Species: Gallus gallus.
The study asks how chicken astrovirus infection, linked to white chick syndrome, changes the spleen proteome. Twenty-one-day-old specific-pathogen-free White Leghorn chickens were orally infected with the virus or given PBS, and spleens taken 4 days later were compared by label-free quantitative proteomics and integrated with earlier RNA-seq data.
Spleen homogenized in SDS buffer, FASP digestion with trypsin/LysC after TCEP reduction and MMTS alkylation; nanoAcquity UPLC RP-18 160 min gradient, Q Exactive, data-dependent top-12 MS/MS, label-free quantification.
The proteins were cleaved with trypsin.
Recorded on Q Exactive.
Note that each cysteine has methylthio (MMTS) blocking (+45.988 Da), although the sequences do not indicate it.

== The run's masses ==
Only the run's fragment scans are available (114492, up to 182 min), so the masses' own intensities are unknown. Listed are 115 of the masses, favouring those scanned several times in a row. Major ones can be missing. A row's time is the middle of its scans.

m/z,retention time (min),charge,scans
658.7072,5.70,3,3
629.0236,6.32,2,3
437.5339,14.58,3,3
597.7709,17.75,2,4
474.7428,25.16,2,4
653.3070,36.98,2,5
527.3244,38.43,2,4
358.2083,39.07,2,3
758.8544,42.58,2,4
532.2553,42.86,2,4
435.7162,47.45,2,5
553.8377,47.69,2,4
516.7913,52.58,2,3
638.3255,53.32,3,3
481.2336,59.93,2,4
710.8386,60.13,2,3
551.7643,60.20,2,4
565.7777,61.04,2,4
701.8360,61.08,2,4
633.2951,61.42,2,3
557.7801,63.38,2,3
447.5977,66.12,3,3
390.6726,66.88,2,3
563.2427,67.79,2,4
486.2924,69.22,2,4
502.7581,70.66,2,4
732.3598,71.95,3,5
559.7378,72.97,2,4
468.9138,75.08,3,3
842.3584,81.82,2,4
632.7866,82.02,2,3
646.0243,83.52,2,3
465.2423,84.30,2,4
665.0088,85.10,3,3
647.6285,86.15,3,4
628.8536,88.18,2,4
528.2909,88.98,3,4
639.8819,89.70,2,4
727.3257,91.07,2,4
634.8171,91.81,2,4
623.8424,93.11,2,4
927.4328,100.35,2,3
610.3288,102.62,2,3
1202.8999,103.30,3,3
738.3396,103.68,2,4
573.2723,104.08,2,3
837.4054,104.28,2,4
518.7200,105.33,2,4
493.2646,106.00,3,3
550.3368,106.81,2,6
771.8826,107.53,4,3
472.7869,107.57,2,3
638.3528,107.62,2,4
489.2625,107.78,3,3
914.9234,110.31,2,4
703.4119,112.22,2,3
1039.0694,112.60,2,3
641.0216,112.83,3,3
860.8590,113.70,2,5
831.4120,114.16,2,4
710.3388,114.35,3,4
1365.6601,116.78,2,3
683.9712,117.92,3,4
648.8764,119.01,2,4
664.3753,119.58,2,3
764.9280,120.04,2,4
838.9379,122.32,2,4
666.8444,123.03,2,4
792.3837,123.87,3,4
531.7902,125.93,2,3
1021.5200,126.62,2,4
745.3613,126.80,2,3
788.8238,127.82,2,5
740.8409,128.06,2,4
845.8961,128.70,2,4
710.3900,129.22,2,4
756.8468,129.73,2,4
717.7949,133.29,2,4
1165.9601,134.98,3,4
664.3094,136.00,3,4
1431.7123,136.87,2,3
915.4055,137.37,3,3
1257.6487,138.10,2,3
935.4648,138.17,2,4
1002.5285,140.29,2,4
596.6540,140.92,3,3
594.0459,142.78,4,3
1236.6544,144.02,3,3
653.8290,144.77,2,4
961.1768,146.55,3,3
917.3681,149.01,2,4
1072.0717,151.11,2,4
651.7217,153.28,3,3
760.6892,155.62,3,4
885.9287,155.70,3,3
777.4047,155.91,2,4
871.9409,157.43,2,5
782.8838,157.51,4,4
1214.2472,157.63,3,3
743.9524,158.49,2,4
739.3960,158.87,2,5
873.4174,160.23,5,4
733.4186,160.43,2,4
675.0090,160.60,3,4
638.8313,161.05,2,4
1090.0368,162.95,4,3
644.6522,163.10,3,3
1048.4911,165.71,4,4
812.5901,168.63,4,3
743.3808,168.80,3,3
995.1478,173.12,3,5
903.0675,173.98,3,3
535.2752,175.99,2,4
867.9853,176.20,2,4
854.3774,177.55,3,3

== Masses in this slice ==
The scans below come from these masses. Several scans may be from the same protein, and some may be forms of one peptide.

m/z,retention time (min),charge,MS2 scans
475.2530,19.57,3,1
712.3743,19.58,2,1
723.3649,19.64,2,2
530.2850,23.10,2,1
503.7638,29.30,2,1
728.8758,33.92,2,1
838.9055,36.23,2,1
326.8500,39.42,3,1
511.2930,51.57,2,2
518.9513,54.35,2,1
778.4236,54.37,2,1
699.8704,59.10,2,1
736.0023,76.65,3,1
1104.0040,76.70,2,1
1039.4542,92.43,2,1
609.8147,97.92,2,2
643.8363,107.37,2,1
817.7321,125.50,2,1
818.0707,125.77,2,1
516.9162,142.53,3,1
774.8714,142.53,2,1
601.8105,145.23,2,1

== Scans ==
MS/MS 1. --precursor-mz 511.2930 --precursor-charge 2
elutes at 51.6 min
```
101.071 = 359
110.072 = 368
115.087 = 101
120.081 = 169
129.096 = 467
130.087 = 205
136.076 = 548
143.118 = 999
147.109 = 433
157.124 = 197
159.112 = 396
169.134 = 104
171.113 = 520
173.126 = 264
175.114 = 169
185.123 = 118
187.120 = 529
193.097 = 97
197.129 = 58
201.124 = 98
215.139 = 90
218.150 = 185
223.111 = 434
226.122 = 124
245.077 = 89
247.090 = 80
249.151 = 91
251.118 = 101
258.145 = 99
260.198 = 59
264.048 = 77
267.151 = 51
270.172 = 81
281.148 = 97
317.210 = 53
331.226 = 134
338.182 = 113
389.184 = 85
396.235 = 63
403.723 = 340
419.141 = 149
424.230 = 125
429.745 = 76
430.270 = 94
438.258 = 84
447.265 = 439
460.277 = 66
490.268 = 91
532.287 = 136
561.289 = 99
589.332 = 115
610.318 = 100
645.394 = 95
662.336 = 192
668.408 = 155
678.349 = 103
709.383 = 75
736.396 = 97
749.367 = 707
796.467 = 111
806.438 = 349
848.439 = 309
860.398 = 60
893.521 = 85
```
Identified fragments: no assignments
Best candidate: none found

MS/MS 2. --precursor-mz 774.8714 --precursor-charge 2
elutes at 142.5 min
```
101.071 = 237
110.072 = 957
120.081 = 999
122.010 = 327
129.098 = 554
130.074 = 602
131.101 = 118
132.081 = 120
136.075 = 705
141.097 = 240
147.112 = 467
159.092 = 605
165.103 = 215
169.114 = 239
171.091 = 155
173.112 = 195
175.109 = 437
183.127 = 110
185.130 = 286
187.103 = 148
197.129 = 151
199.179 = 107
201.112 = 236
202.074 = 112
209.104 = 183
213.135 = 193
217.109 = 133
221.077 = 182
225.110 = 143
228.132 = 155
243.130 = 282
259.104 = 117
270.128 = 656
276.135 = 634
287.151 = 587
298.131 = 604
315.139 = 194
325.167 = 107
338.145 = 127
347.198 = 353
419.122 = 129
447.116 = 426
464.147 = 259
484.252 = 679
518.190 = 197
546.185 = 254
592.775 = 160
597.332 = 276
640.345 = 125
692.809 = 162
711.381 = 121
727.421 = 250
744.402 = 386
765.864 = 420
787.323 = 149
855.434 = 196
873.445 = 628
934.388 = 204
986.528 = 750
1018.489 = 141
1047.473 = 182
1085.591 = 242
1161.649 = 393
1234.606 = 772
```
Identified fragments:
147.112  y1
347.198  y3
484.252  y4
597.332  y5
744.402  y6
873.445  y7
986.528  y8
1085.591  y9
1234.606  y10
315.139  b2
464.147  b3
855.434  y7-H2O
447.116  b3-NH3
546.185  b4-NH3
787.323  b6-H2O
934.388  b7-H2O
1047.473  b8-H2O
592.775  b9-H2O++
692.809  b11-H2O++
101.071  a1
287.151  a2
765.864  precursor-H2O++
209.104  int HA
338.145  int HAE
110.072  imm. H
120.081  imm. F
159.092  imm. W
Best candidate: QWCVIEFLHAEK (secure, 99%)
From: High mobility group protein HMG-I/HMG-Y (HMGA1, A0A8V1A865)

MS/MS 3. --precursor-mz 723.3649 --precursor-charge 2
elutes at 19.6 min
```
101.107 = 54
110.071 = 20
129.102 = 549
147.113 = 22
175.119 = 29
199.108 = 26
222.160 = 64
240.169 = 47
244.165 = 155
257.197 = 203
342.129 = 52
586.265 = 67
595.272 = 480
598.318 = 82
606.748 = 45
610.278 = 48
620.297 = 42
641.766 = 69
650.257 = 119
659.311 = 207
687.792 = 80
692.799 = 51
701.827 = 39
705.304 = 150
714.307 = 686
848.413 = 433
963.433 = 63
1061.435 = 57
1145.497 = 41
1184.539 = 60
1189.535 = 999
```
Identified fragments:
147.113  y1
244.165  y2
848.413  y8
963.433  y9
1189.535  y11
595.272  y11++
257.197  b2
598.318  b5
129.102  y1-H2O
586.265  y11-H2O++
240.169  b2-NH3
101.107  a1
199.108  int PT
342.129  int PED
Best candidate: KKPEDPSEAPTPK plus a sodium ion in place of a proton (+21.982 Da), site not determined (probable, 90%)
From: High mobility group protein HMG-I/HMG-Y (HMGA1, A0A8V1A865)

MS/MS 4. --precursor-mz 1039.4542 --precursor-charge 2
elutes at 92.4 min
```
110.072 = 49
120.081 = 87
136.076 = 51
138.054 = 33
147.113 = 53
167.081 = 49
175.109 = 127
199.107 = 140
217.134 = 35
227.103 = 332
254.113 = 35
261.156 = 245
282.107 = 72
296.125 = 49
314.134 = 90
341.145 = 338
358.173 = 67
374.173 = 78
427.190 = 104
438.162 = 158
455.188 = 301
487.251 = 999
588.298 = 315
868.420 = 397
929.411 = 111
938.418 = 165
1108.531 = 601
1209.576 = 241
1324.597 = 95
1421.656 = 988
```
Identified fragments:
147.113  y1
261.156  y2
487.251  y4
588.298  y5
1108.531  y9
1209.576  y10
1324.597  y11
1421.656  y12
938.418  y16++
929.411  y16-H2O++
282.107  b3-H2O
199.107  int TP
227.103  int PE
296.125  int SPE-H2O
314.134  int SPE
341.145  int PEN
374.173  int PFE
455.188  int PENN
120.081  imm. F
Best candidate: DSPENNPDTPFEFTPENK (secure, 99%)
From: NADH dehydrogenase [ubiquinone] flavoprotein 2, mitochondrial (NDUFV2, A0A1D5PI06)

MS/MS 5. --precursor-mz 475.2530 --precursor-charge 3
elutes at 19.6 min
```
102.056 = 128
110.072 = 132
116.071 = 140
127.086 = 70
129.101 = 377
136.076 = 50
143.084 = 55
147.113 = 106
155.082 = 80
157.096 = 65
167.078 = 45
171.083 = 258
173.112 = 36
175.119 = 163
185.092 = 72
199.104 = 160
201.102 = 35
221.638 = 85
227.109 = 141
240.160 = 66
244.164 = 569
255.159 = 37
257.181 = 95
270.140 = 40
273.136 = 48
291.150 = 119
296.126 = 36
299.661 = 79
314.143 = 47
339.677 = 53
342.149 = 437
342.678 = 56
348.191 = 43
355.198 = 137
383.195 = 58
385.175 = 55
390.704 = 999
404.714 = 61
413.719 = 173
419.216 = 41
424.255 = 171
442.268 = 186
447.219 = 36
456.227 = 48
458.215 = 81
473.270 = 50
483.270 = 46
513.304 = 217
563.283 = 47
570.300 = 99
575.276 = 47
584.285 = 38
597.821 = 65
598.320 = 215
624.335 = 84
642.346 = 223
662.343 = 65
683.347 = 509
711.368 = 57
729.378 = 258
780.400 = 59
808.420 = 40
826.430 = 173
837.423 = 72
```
Compared with scan 3, the neutral mass is about 21.98 Da lighter. The peaks in common include scan 3's b5, y1 and y2. Moved by the same mass, divided by the ion's charge: scan 3's y8 to 826.430, y11++ to 584.285.
Identified fragments:
147.113  y1
244.164  y2
173.112  y3++
442.268  y4
221.638  y4++
513.304  y5
642.346  y6
729.378  y7
826.430  y8
413.719  y8++
584.285  y11++
129.101  b2++
598.320  b5
299.661  b5++
348.191  b6++
456.227  b8++
424.255  y4-H2O
624.335  y6-H2O
711.368  y7-H2O
808.420  y8-H2O
404.714  y8-H2O++
575.276  y11-H2O++
291.150  b5-NH3++
339.677  b6-NH3++
383.195  b7-NH3++
447.219  b8-H2O++
157.096  int PS-CO
185.092  int PS
355.198  int KPE
385.175  int PSEA
102.056  imm. E
Best candidate: KKPEDPSEAPTPK (secure, 99%)
From: High mobility group protein HMG-I/HMG-Y (HMGA1, A0A8V1A865)

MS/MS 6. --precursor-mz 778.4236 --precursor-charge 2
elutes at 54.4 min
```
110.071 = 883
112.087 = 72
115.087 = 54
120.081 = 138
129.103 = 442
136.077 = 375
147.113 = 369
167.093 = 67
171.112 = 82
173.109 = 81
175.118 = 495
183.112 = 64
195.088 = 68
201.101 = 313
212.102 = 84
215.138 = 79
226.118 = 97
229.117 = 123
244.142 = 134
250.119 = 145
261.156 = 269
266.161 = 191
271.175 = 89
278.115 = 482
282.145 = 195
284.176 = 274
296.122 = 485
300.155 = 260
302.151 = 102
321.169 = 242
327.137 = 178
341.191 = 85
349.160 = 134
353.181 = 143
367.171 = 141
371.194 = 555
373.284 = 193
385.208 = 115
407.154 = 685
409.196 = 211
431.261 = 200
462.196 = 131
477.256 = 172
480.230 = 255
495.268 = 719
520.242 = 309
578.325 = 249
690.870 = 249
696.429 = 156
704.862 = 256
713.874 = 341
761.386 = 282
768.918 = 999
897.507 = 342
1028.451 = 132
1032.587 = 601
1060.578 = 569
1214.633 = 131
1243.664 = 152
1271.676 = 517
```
Identified fragments:
147.113  y1
284.176  y2
341.191  y3
495.268  y5
696.429  b6
897.507  b8
1060.578  b9
1214.633  b11
1271.676  b12
704.862  b13++
129.103  y1-H2O
266.161  y2-H2O
690.870  y13-H2O++
1032.587  a9
768.918  precursor-H2O++
212.102  int PGG
349.160  int PGGH
462.196  int SNYP
110.071  imm. H
112.087  imm. R-NH3
136.077  imm. Y
Best candidate: RIEAIISNYPGGHK picked at isotope +1 (favoured, 80%); else other (outside chance, 20%)
From: NADH dehydrogenase [ubiquinone] flavoprotein 2, mitochondrial (NDUFV2, A0A1D5PI06), if the peptide is right

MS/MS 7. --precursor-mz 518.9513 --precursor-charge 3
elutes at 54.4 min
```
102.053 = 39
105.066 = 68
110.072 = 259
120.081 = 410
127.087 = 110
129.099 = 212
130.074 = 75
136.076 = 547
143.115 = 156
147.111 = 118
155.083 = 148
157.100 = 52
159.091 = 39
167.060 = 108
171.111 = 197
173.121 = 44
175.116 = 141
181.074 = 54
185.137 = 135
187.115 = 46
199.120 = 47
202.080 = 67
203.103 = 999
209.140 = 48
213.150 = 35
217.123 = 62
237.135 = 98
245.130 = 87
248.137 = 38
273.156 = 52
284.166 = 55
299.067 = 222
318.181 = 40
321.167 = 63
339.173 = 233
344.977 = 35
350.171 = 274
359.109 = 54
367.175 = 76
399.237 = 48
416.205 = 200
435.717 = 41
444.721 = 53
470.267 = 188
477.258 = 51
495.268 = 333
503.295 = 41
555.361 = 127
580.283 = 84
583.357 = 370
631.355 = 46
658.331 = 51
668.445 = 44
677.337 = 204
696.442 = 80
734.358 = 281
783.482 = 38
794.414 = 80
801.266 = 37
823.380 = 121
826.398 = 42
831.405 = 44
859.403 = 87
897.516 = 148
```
Identified fragments:
147.111  y1
284.166  y2
495.268  y5
248.137  y5++
658.331  y6
859.403  y8
399.237  b3
470.267  b4
583.357  b5
696.442  b6
783.482  b7
897.516  b8
127.087  b2-NH3++
555.361  a5
668.445  a6
110.072  imm. H
136.076  imm. Y
Best candidate: RIEAIISNYPGGHK (secure, 99%)
From: NADH dehydrogenase [ubiquinone] flavoprotein 2, mitochondrial (NDUFV2, A0A1D5PI06)

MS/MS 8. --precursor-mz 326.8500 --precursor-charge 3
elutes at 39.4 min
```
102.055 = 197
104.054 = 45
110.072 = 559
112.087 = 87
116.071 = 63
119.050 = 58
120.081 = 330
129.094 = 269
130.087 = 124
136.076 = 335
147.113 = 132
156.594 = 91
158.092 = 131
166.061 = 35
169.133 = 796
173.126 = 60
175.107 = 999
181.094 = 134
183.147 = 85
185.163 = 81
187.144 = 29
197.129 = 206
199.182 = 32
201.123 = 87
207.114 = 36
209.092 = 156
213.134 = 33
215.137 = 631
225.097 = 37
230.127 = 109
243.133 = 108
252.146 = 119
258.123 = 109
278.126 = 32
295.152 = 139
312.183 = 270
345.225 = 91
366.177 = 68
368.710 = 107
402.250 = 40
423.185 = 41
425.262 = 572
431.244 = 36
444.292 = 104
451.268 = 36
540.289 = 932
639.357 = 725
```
Identified fragments:
312.183  y2
156.594  y2++
425.262  y3
213.134  y3++
540.289  y4
639.357  y5
368.710  y6++
243.133  b2
158.092  y1-NH3
295.152  y2-NH3
215.137  a2
169.133  int PV-CO
197.129  int PV
366.177  int DIH
102.055  imm. E
110.072  imm. H
112.087  imm. R-NH3
Best candidate: IEPVDIHR (secure, 99%)
From: High mobility group protein HMG-I/HMG-Y (HMGA1, A0A8V1A865)

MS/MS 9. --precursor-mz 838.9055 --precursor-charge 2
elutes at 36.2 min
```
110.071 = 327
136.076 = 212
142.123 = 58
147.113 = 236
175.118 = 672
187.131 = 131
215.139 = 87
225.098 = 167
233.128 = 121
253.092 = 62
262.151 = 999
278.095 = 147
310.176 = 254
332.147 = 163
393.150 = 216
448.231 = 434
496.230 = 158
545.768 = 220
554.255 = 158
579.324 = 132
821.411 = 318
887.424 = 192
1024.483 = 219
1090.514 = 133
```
Identified fragments:
147.113  y1
310.176  y2
887.424  y7
1024.483  y8
215.139  b2
554.255  b5
496.230  b9++
1090.514  b10
545.768  b10++
110.071  imm. H
136.076  imm. Y
Best candidate: LTSHDVHSNVYNYK (secure, 99%)
From: 60S ribosomal export protein NMD3 (NMD3, E1BTL9)

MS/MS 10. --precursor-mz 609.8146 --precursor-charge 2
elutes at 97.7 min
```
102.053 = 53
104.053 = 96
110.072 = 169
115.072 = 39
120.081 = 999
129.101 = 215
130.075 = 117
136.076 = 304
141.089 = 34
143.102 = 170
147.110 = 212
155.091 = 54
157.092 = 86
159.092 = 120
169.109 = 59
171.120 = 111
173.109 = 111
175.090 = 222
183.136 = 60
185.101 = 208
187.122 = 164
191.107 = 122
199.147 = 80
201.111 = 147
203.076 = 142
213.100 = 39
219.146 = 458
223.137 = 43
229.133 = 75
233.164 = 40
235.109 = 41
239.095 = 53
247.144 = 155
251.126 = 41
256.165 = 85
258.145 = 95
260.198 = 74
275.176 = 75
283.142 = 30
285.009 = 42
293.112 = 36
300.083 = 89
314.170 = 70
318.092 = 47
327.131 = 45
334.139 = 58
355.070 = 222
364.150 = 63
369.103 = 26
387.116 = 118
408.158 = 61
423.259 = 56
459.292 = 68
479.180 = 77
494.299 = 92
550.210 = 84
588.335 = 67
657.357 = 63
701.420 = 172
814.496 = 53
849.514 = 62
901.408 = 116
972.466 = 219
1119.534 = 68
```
Identified fragments:
459.292  y4
588.335  y5
701.420  y6
814.496  y7
318.092  b3
129.101  y1-H2O
258.145  y2-NH3
300.083  b3-H2O
387.116  b4-H2O
Best candidate: DSDSILEAIQK (probable, 90%)
From: NADH dehydrogenase [ubiquinone] flavoprotein 2, mitochondrial (NDUFV2, A0A1D5PI06)

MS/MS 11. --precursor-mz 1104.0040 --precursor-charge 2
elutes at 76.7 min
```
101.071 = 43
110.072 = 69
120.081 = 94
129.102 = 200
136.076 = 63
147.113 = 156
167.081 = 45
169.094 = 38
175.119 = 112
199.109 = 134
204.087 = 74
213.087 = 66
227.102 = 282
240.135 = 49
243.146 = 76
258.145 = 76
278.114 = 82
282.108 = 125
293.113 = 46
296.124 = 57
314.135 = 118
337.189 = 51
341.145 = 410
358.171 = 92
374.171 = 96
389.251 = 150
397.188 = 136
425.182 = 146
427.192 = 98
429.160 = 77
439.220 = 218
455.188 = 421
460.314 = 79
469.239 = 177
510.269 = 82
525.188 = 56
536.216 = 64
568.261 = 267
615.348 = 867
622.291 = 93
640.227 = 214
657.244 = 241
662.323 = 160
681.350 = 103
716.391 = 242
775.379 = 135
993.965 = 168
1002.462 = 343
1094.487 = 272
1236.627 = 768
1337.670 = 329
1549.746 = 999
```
Identified fragments:
147.113  y1
389.251  y3
615.348  y5
716.391  y6
1236.627  y10
1337.670  y11
1549.746  y13
775.379  y13++
1002.462  y17++
429.160  b4
657.244  b6
129.102  y1-H2O
993.965  y17-NH3++
282.108  b3-H2O
525.188  b5-H2O
1094.487  precursor-H2O++
199.109  int TP
213.087  int PD
227.102  int PE
243.146  int NK
296.124  int SPE-H2O
314.135  int SPE
341.145  int PEN
374.171  int PFE
455.188  int PENN
469.239  int PENK
120.081  imm. F
Best candidate: DSPENNPDTPFEFTPENKK picked at isotope +1 (secure, 99%)
From: NADH dehydrogenase [ubiquinone] flavoprotein 2, mitochondrial (NDUFV2, A0A1D5PI06)

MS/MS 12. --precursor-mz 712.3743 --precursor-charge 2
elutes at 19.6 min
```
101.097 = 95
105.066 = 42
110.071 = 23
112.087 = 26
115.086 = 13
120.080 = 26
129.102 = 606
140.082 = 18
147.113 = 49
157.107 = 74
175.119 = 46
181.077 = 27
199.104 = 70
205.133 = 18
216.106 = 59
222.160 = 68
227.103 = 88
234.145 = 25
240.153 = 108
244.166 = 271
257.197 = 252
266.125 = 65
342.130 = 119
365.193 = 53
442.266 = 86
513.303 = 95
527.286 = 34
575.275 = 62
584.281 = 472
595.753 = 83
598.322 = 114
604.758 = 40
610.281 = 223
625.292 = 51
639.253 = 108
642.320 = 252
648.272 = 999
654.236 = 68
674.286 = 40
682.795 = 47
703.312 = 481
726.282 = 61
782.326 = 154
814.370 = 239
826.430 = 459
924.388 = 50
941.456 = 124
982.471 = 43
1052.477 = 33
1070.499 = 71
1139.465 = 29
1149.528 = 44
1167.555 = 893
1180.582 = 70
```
The same neutral mass as scan 5, at another charge and at about the same time. Shared peaks include scan 5's b5, y1, y2, y4, y5, y8 and y11++.
Identified fragments:
147.113  y1
244.166  y2
442.266  y4
513.303  y5
365.193  y7++
826.430  y8
941.456  y9
1070.499  y10
1167.555  y11
584.281  y11++
257.197  b2
598.322  b5
1180.582  b11
129.102  y1-H2O
575.275  y11-H2O++
227.103  int PE
342.130  int PED
Best candidate: KKPEDPSEAPTPK (secure, 99%)
From: High mobility group protein HMG-I/HMG-Y (HMGA1, A0A8V1A865)

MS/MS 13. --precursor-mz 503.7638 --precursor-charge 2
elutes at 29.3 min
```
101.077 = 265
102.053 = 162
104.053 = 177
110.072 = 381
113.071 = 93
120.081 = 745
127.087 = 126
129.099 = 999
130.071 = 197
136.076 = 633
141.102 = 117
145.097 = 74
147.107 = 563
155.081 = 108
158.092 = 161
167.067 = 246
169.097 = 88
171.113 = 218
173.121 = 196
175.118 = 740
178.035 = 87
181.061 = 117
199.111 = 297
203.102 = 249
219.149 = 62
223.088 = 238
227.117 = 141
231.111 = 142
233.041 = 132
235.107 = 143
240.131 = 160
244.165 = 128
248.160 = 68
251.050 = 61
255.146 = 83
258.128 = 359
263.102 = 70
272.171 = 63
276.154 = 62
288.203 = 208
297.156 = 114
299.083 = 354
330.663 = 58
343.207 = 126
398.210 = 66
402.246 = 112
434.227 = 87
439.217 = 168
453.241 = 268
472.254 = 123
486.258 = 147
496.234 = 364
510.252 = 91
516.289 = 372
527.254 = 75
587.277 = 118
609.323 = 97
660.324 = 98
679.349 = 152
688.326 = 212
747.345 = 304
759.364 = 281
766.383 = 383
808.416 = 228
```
Identified fragments:
276.154  y2
439.217  y3
510.252  y4
609.323  y5
808.416  y7
453.241  y8++
199.111  b2
398.210  b4
171.113  a2
136.076  imm. Y
Best candidate: TPAQVAYEK (secure, 99%)
From: Family with sequence similarity 32 member A (FAM32A, A0A1D5PDZ1)

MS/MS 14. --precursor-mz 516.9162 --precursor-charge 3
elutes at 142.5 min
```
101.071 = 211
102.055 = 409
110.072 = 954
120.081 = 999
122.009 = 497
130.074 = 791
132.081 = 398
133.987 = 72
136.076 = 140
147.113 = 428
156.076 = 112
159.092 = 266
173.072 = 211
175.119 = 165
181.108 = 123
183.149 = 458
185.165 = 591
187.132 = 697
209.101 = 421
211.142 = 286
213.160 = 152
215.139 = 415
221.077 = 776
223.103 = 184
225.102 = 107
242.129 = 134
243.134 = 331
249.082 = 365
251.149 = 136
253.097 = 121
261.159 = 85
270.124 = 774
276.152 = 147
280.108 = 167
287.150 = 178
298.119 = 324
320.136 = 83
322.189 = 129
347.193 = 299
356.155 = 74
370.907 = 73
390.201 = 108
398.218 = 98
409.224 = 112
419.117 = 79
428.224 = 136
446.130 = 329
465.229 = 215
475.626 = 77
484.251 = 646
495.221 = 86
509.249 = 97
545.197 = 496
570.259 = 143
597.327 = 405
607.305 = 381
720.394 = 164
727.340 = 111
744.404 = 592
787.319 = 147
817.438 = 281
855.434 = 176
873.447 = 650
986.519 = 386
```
Same neutral mass as scan 2, at another charge and at about the same time. Shared peaks include scan 2's y1, y3, y4, y6 and y7.
Identified fragments:
147.113  y1
276.152  y2
347.193  y3
484.251  y4
744.404  y6
873.447  y7
855.434  y7-H2O
428.224  y7-H2O++
298.119  b2-NH3
446.130  b3-H2O
545.197  b4-H2O
787.319  b6-H2O
101.071  a1
287.150  a2
185.165  int VI-CO
213.160  int VI
215.139  int IE-CO
243.134  int IE
251.149  int LH
261.159  int FL
322.189  int LHA
390.201  int IEF
398.218  int FLH
102.055  imm. E
110.072  imm. H
120.081  imm. F
159.092  imm. W
Best candidate: QWCVIEFLHAEK (secure, 99%)
From: High mobility group protein HMG-I/HMG-Y (HMGA1, A0A8V1A865)

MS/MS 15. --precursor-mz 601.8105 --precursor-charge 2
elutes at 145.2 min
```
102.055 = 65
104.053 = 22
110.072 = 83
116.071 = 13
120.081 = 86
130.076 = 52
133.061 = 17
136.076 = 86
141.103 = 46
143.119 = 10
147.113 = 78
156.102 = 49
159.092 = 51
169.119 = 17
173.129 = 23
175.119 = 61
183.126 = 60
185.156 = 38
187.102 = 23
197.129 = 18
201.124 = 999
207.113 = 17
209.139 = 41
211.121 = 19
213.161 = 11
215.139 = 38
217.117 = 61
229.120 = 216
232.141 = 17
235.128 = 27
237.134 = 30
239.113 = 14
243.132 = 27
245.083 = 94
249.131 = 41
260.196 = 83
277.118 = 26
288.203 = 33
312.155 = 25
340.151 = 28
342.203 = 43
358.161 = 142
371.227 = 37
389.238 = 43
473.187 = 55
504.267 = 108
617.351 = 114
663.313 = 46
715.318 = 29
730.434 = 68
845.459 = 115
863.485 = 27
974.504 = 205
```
Identified fragments:
147.113  y1
260.196  y2
389.238  y3
504.267  y4
617.351  y5
730.434  y6
845.459  y7
974.504  y8
229.120  b2
358.161  b3
473.187  b4
371.227  y3-H2O
340.151  b3-H2O
201.124  a2
215.139  int IE-CO
243.132  int IE
342.203  int DII
102.055  imm. E
Best candidate: DIEDIIDELK (secure, 99%)
From: NADH dehydrogenase [ubiquinone] flavoprotein 2, mitochondrial (NDUFV2, A0A1D5PI06)

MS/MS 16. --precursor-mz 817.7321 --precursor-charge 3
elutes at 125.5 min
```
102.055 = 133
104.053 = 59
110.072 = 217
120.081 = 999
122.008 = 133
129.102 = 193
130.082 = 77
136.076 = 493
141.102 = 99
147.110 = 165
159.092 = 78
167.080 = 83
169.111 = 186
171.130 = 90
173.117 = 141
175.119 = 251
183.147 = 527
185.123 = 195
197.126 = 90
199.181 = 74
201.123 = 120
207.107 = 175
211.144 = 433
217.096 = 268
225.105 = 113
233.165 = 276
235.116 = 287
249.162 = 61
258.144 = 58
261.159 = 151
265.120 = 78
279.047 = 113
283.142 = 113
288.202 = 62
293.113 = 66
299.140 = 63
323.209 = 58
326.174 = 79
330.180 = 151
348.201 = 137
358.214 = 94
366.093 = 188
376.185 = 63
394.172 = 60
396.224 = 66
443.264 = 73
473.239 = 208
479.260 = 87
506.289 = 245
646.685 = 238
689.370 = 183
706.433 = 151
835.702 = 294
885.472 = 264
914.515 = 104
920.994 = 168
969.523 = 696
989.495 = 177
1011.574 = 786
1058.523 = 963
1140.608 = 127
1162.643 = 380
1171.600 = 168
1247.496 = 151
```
Identified fragments:
175.119  y1
689.370  y7
914.515  y9
1011.574  y10
506.289  y10++
1140.608  y11
885.472  y18++
920.994  y19++
969.523  y20++
217.096  b2-H2O
366.093  b3-H2O
323.209  int PPK
396.224  int PAGGL
102.055  imm. E
120.081  imm. F
Best candidate: FSCEPAGGLTSLTEPPKGPGFGVR picked at isotope +1 (probable, 90%)
From: NADH dehydrogenase [ubiquinone] flavoprotein 2, mitochondrial (NDUFV2, A0A1D5PI06)

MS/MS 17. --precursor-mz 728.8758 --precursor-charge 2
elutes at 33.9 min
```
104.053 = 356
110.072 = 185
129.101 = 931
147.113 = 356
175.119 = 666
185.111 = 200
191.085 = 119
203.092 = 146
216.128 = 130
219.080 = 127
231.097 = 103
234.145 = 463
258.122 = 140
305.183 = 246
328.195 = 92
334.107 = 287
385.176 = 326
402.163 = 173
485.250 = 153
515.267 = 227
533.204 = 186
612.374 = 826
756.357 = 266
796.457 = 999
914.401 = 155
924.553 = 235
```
Identified fragments:
147.113  y1
234.145  y2
305.183  y3
612.374  y6
796.457  y8
924.553  y9
219.080  b2
334.107  b3
533.204  b6
129.101  y1-H2O
191.085  a2
104.053  imm. M
Best candidate: MSDAGAKPSPPLASK (secure, 99%)
From: High mobility group protein HMG-I/HMG-Y (HMGA1, A0A8V1A865)

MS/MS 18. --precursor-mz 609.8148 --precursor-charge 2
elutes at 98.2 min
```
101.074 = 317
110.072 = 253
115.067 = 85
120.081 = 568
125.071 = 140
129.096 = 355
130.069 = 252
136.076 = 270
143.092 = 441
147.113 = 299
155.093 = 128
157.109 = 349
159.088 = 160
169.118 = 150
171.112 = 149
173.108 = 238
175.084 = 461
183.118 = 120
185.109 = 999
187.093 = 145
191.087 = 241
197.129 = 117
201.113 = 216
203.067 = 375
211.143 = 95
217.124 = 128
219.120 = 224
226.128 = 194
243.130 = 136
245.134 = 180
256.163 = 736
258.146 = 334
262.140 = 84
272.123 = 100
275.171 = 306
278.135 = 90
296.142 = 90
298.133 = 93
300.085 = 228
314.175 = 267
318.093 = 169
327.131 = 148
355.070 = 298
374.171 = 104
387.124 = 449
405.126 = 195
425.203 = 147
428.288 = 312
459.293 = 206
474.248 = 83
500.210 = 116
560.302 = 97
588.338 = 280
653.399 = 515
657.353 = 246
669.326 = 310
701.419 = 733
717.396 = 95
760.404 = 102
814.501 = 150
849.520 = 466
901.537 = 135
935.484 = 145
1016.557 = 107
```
The same precursor as scan 10. Shared peaks include that scan's b3, y4, y5, y6 and y7.
Identified fragments:
147.113  y1
275.171  y2
459.293  y4
588.338  y5
701.419  y6
814.501  y7
901.537  y8
1016.557  y9
203.067  b2
318.093  b3
405.126  b4
258.146  y2-NH3
300.085  b3-H2O
Best candidate: DSDSILEAIQK (secure, 99%)
From: NADH dehydrogenase [ubiquinone] flavoprotein 2, mitochondrial (NDUFV2, A0A1D5PI06)

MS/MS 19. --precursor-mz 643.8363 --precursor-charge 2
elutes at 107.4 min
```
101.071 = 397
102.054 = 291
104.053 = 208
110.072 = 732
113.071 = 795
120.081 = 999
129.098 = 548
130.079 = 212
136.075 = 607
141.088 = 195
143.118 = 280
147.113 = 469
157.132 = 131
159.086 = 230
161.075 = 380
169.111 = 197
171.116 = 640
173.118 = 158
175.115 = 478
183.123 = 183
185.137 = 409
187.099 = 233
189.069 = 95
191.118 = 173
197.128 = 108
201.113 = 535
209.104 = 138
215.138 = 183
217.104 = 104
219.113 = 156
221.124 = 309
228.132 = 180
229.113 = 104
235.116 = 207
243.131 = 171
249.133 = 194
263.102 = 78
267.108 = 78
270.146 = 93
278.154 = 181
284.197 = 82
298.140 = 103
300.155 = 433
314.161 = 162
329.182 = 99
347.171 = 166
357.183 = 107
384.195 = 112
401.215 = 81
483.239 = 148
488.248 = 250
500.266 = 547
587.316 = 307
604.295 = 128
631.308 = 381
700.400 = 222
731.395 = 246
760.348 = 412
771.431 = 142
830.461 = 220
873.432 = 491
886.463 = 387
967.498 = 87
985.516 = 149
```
Identified fragments:
500.266  y4
631.308  y5
760.348  y6
873.432  y7
300.155  b3
483.239  y4-NH3
143.118  a2
102.054  imm. E
104.053  imm. M
Best candidate: VAEILEMPPMR picked at isotope +1 (secure, 99%)
From: NADH dehydrogenase [ubiquinone] flavoprotein 2, mitochondrial (NDUFV2, A0A1D5PI06)

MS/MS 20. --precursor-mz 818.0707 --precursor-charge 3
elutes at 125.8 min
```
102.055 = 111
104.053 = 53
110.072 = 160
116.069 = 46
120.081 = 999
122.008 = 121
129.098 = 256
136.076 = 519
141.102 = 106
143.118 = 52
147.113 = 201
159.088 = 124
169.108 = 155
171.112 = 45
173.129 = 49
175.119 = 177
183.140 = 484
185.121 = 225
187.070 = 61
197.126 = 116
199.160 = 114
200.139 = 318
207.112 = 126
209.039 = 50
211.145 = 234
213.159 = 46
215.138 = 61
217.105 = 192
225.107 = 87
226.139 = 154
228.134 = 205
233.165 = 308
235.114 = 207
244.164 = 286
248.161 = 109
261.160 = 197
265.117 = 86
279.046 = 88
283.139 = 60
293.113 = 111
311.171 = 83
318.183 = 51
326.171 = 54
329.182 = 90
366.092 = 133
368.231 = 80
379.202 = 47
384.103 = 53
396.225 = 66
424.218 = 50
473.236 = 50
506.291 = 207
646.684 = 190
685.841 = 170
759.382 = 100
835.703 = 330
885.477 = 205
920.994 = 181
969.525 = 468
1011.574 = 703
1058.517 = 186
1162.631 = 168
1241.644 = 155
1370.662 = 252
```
Identified fragments:
175.119  y1
1011.574  y10
506.291  y10++
1241.644  y12
885.477  y18++
920.994  y19++
969.525  y20++
384.103  b3
366.092  b3-H2O
207.112  a2
228.134  int GGL
283.139  int PAGG
329.182  int GGLT
396.225  int PAGGL
102.055  imm. E
120.081  imm. F
Best candidate: FSCEPAGGLTSLTEPPKGPGFGVR picked at isotope +2 (probable, 90%)
From: NADH dehydrogenase [ubiquinone] flavoprotein 2, mitochondrial (NDUFV2, A0A1D5PI06)

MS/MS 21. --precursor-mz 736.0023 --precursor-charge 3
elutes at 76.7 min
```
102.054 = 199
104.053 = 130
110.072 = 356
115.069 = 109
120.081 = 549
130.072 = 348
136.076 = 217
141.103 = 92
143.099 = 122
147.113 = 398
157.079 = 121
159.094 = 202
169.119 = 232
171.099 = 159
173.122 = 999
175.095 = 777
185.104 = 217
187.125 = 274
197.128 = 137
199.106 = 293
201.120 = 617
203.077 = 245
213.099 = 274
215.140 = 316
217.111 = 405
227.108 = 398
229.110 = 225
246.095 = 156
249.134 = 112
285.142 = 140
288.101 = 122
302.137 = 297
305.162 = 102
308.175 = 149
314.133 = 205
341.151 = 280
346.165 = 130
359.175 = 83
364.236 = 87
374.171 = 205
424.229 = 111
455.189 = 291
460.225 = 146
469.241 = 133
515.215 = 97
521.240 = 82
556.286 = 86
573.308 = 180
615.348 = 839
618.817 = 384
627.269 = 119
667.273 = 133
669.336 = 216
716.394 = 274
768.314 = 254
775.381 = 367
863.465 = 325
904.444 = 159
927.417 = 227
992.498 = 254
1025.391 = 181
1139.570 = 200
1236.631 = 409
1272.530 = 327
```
Compared with scan 4, the neutral mass is about 128.09 Da heavier. Shared peaks include scan 4's y1. Shifted by that mass: scan 4's y4 to 615.348 (y5 here), y5 to 716.394 (y6 here), y9 to 1236.631 (y10 here).
Identified fragments:
147.113  y1
615.348  y5
308.175  y5++
716.394  y6
863.465  y7
992.498  y8
1139.570  y9
1236.631  y10
618.817  y10++
669.336  y11++
775.381  y13++
314.133  int SPE
374.171  int PFE
455.189  int PENN
469.241  int PENK
521.240  int PFEF
667.273  int PENNPD
102.054  imm. E
120.081  imm. F
Best candidate: DSPENNPDTPFEFTPENKK (secure, 99%)
From: NADH dehydrogenase [ubiquinone] flavoprotein 2, mitochondrial (NDUFV2, A0A1D5PI06)

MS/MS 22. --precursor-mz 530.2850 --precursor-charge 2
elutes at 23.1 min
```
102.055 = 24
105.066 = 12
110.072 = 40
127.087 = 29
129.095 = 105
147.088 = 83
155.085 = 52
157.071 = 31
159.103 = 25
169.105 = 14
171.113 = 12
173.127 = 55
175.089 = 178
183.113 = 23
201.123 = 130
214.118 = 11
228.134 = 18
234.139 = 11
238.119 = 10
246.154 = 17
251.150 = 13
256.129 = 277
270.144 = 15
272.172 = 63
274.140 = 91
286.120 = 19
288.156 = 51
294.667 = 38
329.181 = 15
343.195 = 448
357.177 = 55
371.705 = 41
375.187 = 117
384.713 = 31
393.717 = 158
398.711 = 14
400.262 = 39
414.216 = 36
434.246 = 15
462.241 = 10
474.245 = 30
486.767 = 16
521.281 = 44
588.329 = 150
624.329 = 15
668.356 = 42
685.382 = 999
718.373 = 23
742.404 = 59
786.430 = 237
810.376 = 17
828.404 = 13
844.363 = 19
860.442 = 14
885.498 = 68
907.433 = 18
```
Identified fragments:
272.172  y2
400.262  y3
588.329  y5
294.667  y5++
685.382  y6
343.195  y6++
786.430  y7
393.717  y7++
885.498  y8
486.767  y9++
274.140  b3
375.187  b4
668.356  y6-NH3
384.713  y7-H2O++
434.246  y8-H2O++
256.129  b3-H2O
357.177  b4-H2O
521.281  precursor-H2O++
173.127  int VT-CO
183.113  int VT-H2O
201.123  int VT
270.144  int SVT-H2O
286.120  int PGM
288.156  int SVT
414.216  int PGMK
Best candidate: SSVTPGMKPR (secure, 99%)
From: High mobility group protein HMG-I/HMG-Y (HMGA1, A0A8V1A865)

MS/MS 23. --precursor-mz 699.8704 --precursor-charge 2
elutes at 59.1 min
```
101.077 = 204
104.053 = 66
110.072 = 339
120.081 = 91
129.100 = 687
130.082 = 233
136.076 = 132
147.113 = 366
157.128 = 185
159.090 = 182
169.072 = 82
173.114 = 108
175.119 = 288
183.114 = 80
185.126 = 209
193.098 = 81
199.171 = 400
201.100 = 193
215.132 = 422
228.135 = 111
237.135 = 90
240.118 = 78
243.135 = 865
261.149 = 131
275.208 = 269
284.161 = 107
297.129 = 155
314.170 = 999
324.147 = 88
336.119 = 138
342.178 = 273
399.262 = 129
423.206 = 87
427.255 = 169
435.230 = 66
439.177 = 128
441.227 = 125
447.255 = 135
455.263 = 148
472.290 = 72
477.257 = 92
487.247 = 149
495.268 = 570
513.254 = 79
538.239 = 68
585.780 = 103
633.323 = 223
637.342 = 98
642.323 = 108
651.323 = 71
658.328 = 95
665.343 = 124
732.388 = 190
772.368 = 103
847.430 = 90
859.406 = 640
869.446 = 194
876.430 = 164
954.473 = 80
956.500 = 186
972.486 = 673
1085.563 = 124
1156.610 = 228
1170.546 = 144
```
Against scan 7, this peptide measures about 156.11 Da lighter. The peaks in common include that scan's y1, y5, y6 and y8. Shifted by that mass: that scan's b3 to 243.135 (b2 here), b4 to 314.170 (b3 here), b5 to 427.255 (b4 here).
Identified fragments:
147.113  y1
495.268  y5
658.328  y6
772.368  y7
859.406  y8
972.486  y9
1085.563  y10
1156.610  y11
243.135  b2
314.170  b3
427.255  b4
954.473  y9-H2O
399.262  a4
110.072  imm. H
136.076  imm. Y
Best candidate: IEAIISNYPGGHK (secure, 99%)
From: NADH dehydrogenase [ubiquinone] flavoprotein 2, mitochondrial (NDUFV2, A0A1D5PI06)

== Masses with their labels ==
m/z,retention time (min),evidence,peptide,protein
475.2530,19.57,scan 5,KKPEDPSEAPTPK,HMGA1
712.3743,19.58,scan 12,KKPEDPSEAPTPK,HMGA1
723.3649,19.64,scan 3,KKPEDPSEAPTPK + a sodium ion in place of a proton (+21.982 Da) (site open),HMGA1
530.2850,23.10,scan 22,SSVTPGMKPR,HMGA1
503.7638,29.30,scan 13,TPAQVAYEK,FAM32A
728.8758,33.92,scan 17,MSDAGAKPSPPLASK,HMGA1
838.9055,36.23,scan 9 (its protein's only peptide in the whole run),LTSHDVHSNVYNYK,NMD3 (rests on one peptide)
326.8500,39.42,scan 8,IEPVDIHR,HMGA1
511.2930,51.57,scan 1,unassigned,-
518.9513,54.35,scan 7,RIEAIISNYPGGHK,NDUFV2
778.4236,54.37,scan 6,RIEAIISNYPGGHK picked at isotope +1 (uncertain),"NDUFV2, if the peptide is right"
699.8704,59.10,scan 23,IEAIISNYPGGHK,NDUFV2
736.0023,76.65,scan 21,DSPENNPDTPFEFTPENKK,NDUFV2
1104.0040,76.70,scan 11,DSPENNPDTPFEFTPENKK picked at isotope +1,NDUFV2
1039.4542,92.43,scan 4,DSPENNPDTPFEFTPENK,NDUFV2
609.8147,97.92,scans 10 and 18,DSDSILEAIQK,NDUFV2
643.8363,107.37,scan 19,VAEILEMPPMR picked at isotope +1,NDUFV2
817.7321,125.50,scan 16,FSCEPAGGLTSLTEPPKGPGFGVR picked at isotope +1,NDUFV2
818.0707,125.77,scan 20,FSCEPAGGLTSLTEPPKGPGFGVR picked at isotope +2,NDUFV2
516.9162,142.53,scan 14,QWCVIEFLHAEK,HMGA1
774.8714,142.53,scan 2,QWCVIEFLHAEK,HMGA1
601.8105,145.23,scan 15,DIEDIIDELK,NDUFV2

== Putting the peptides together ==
- Scans 2, 3, 5, 8, 12, 14, 17 and 22: 5 peptides of High mobility group protein HMG-I/HMG-Y (HMGA1, A0A8V1A865). These scans cover residues 44-63, 88-102, 118-130 and 150-159 of its 291 residues.
- Scans 4, 7, 10, 11, 15, 16, 18, 19, 20, 21 and 23: 8 peptides of NADH dehydrogenase [ubiquinone] flavoprotein 2, mitochondrial (NDUFV2, A0A1D5PI06). These scans cover residues 39-71, 97-107, 140-150, 196-205 and 219-242 of its 245 residues. Scan 6 may belong here too.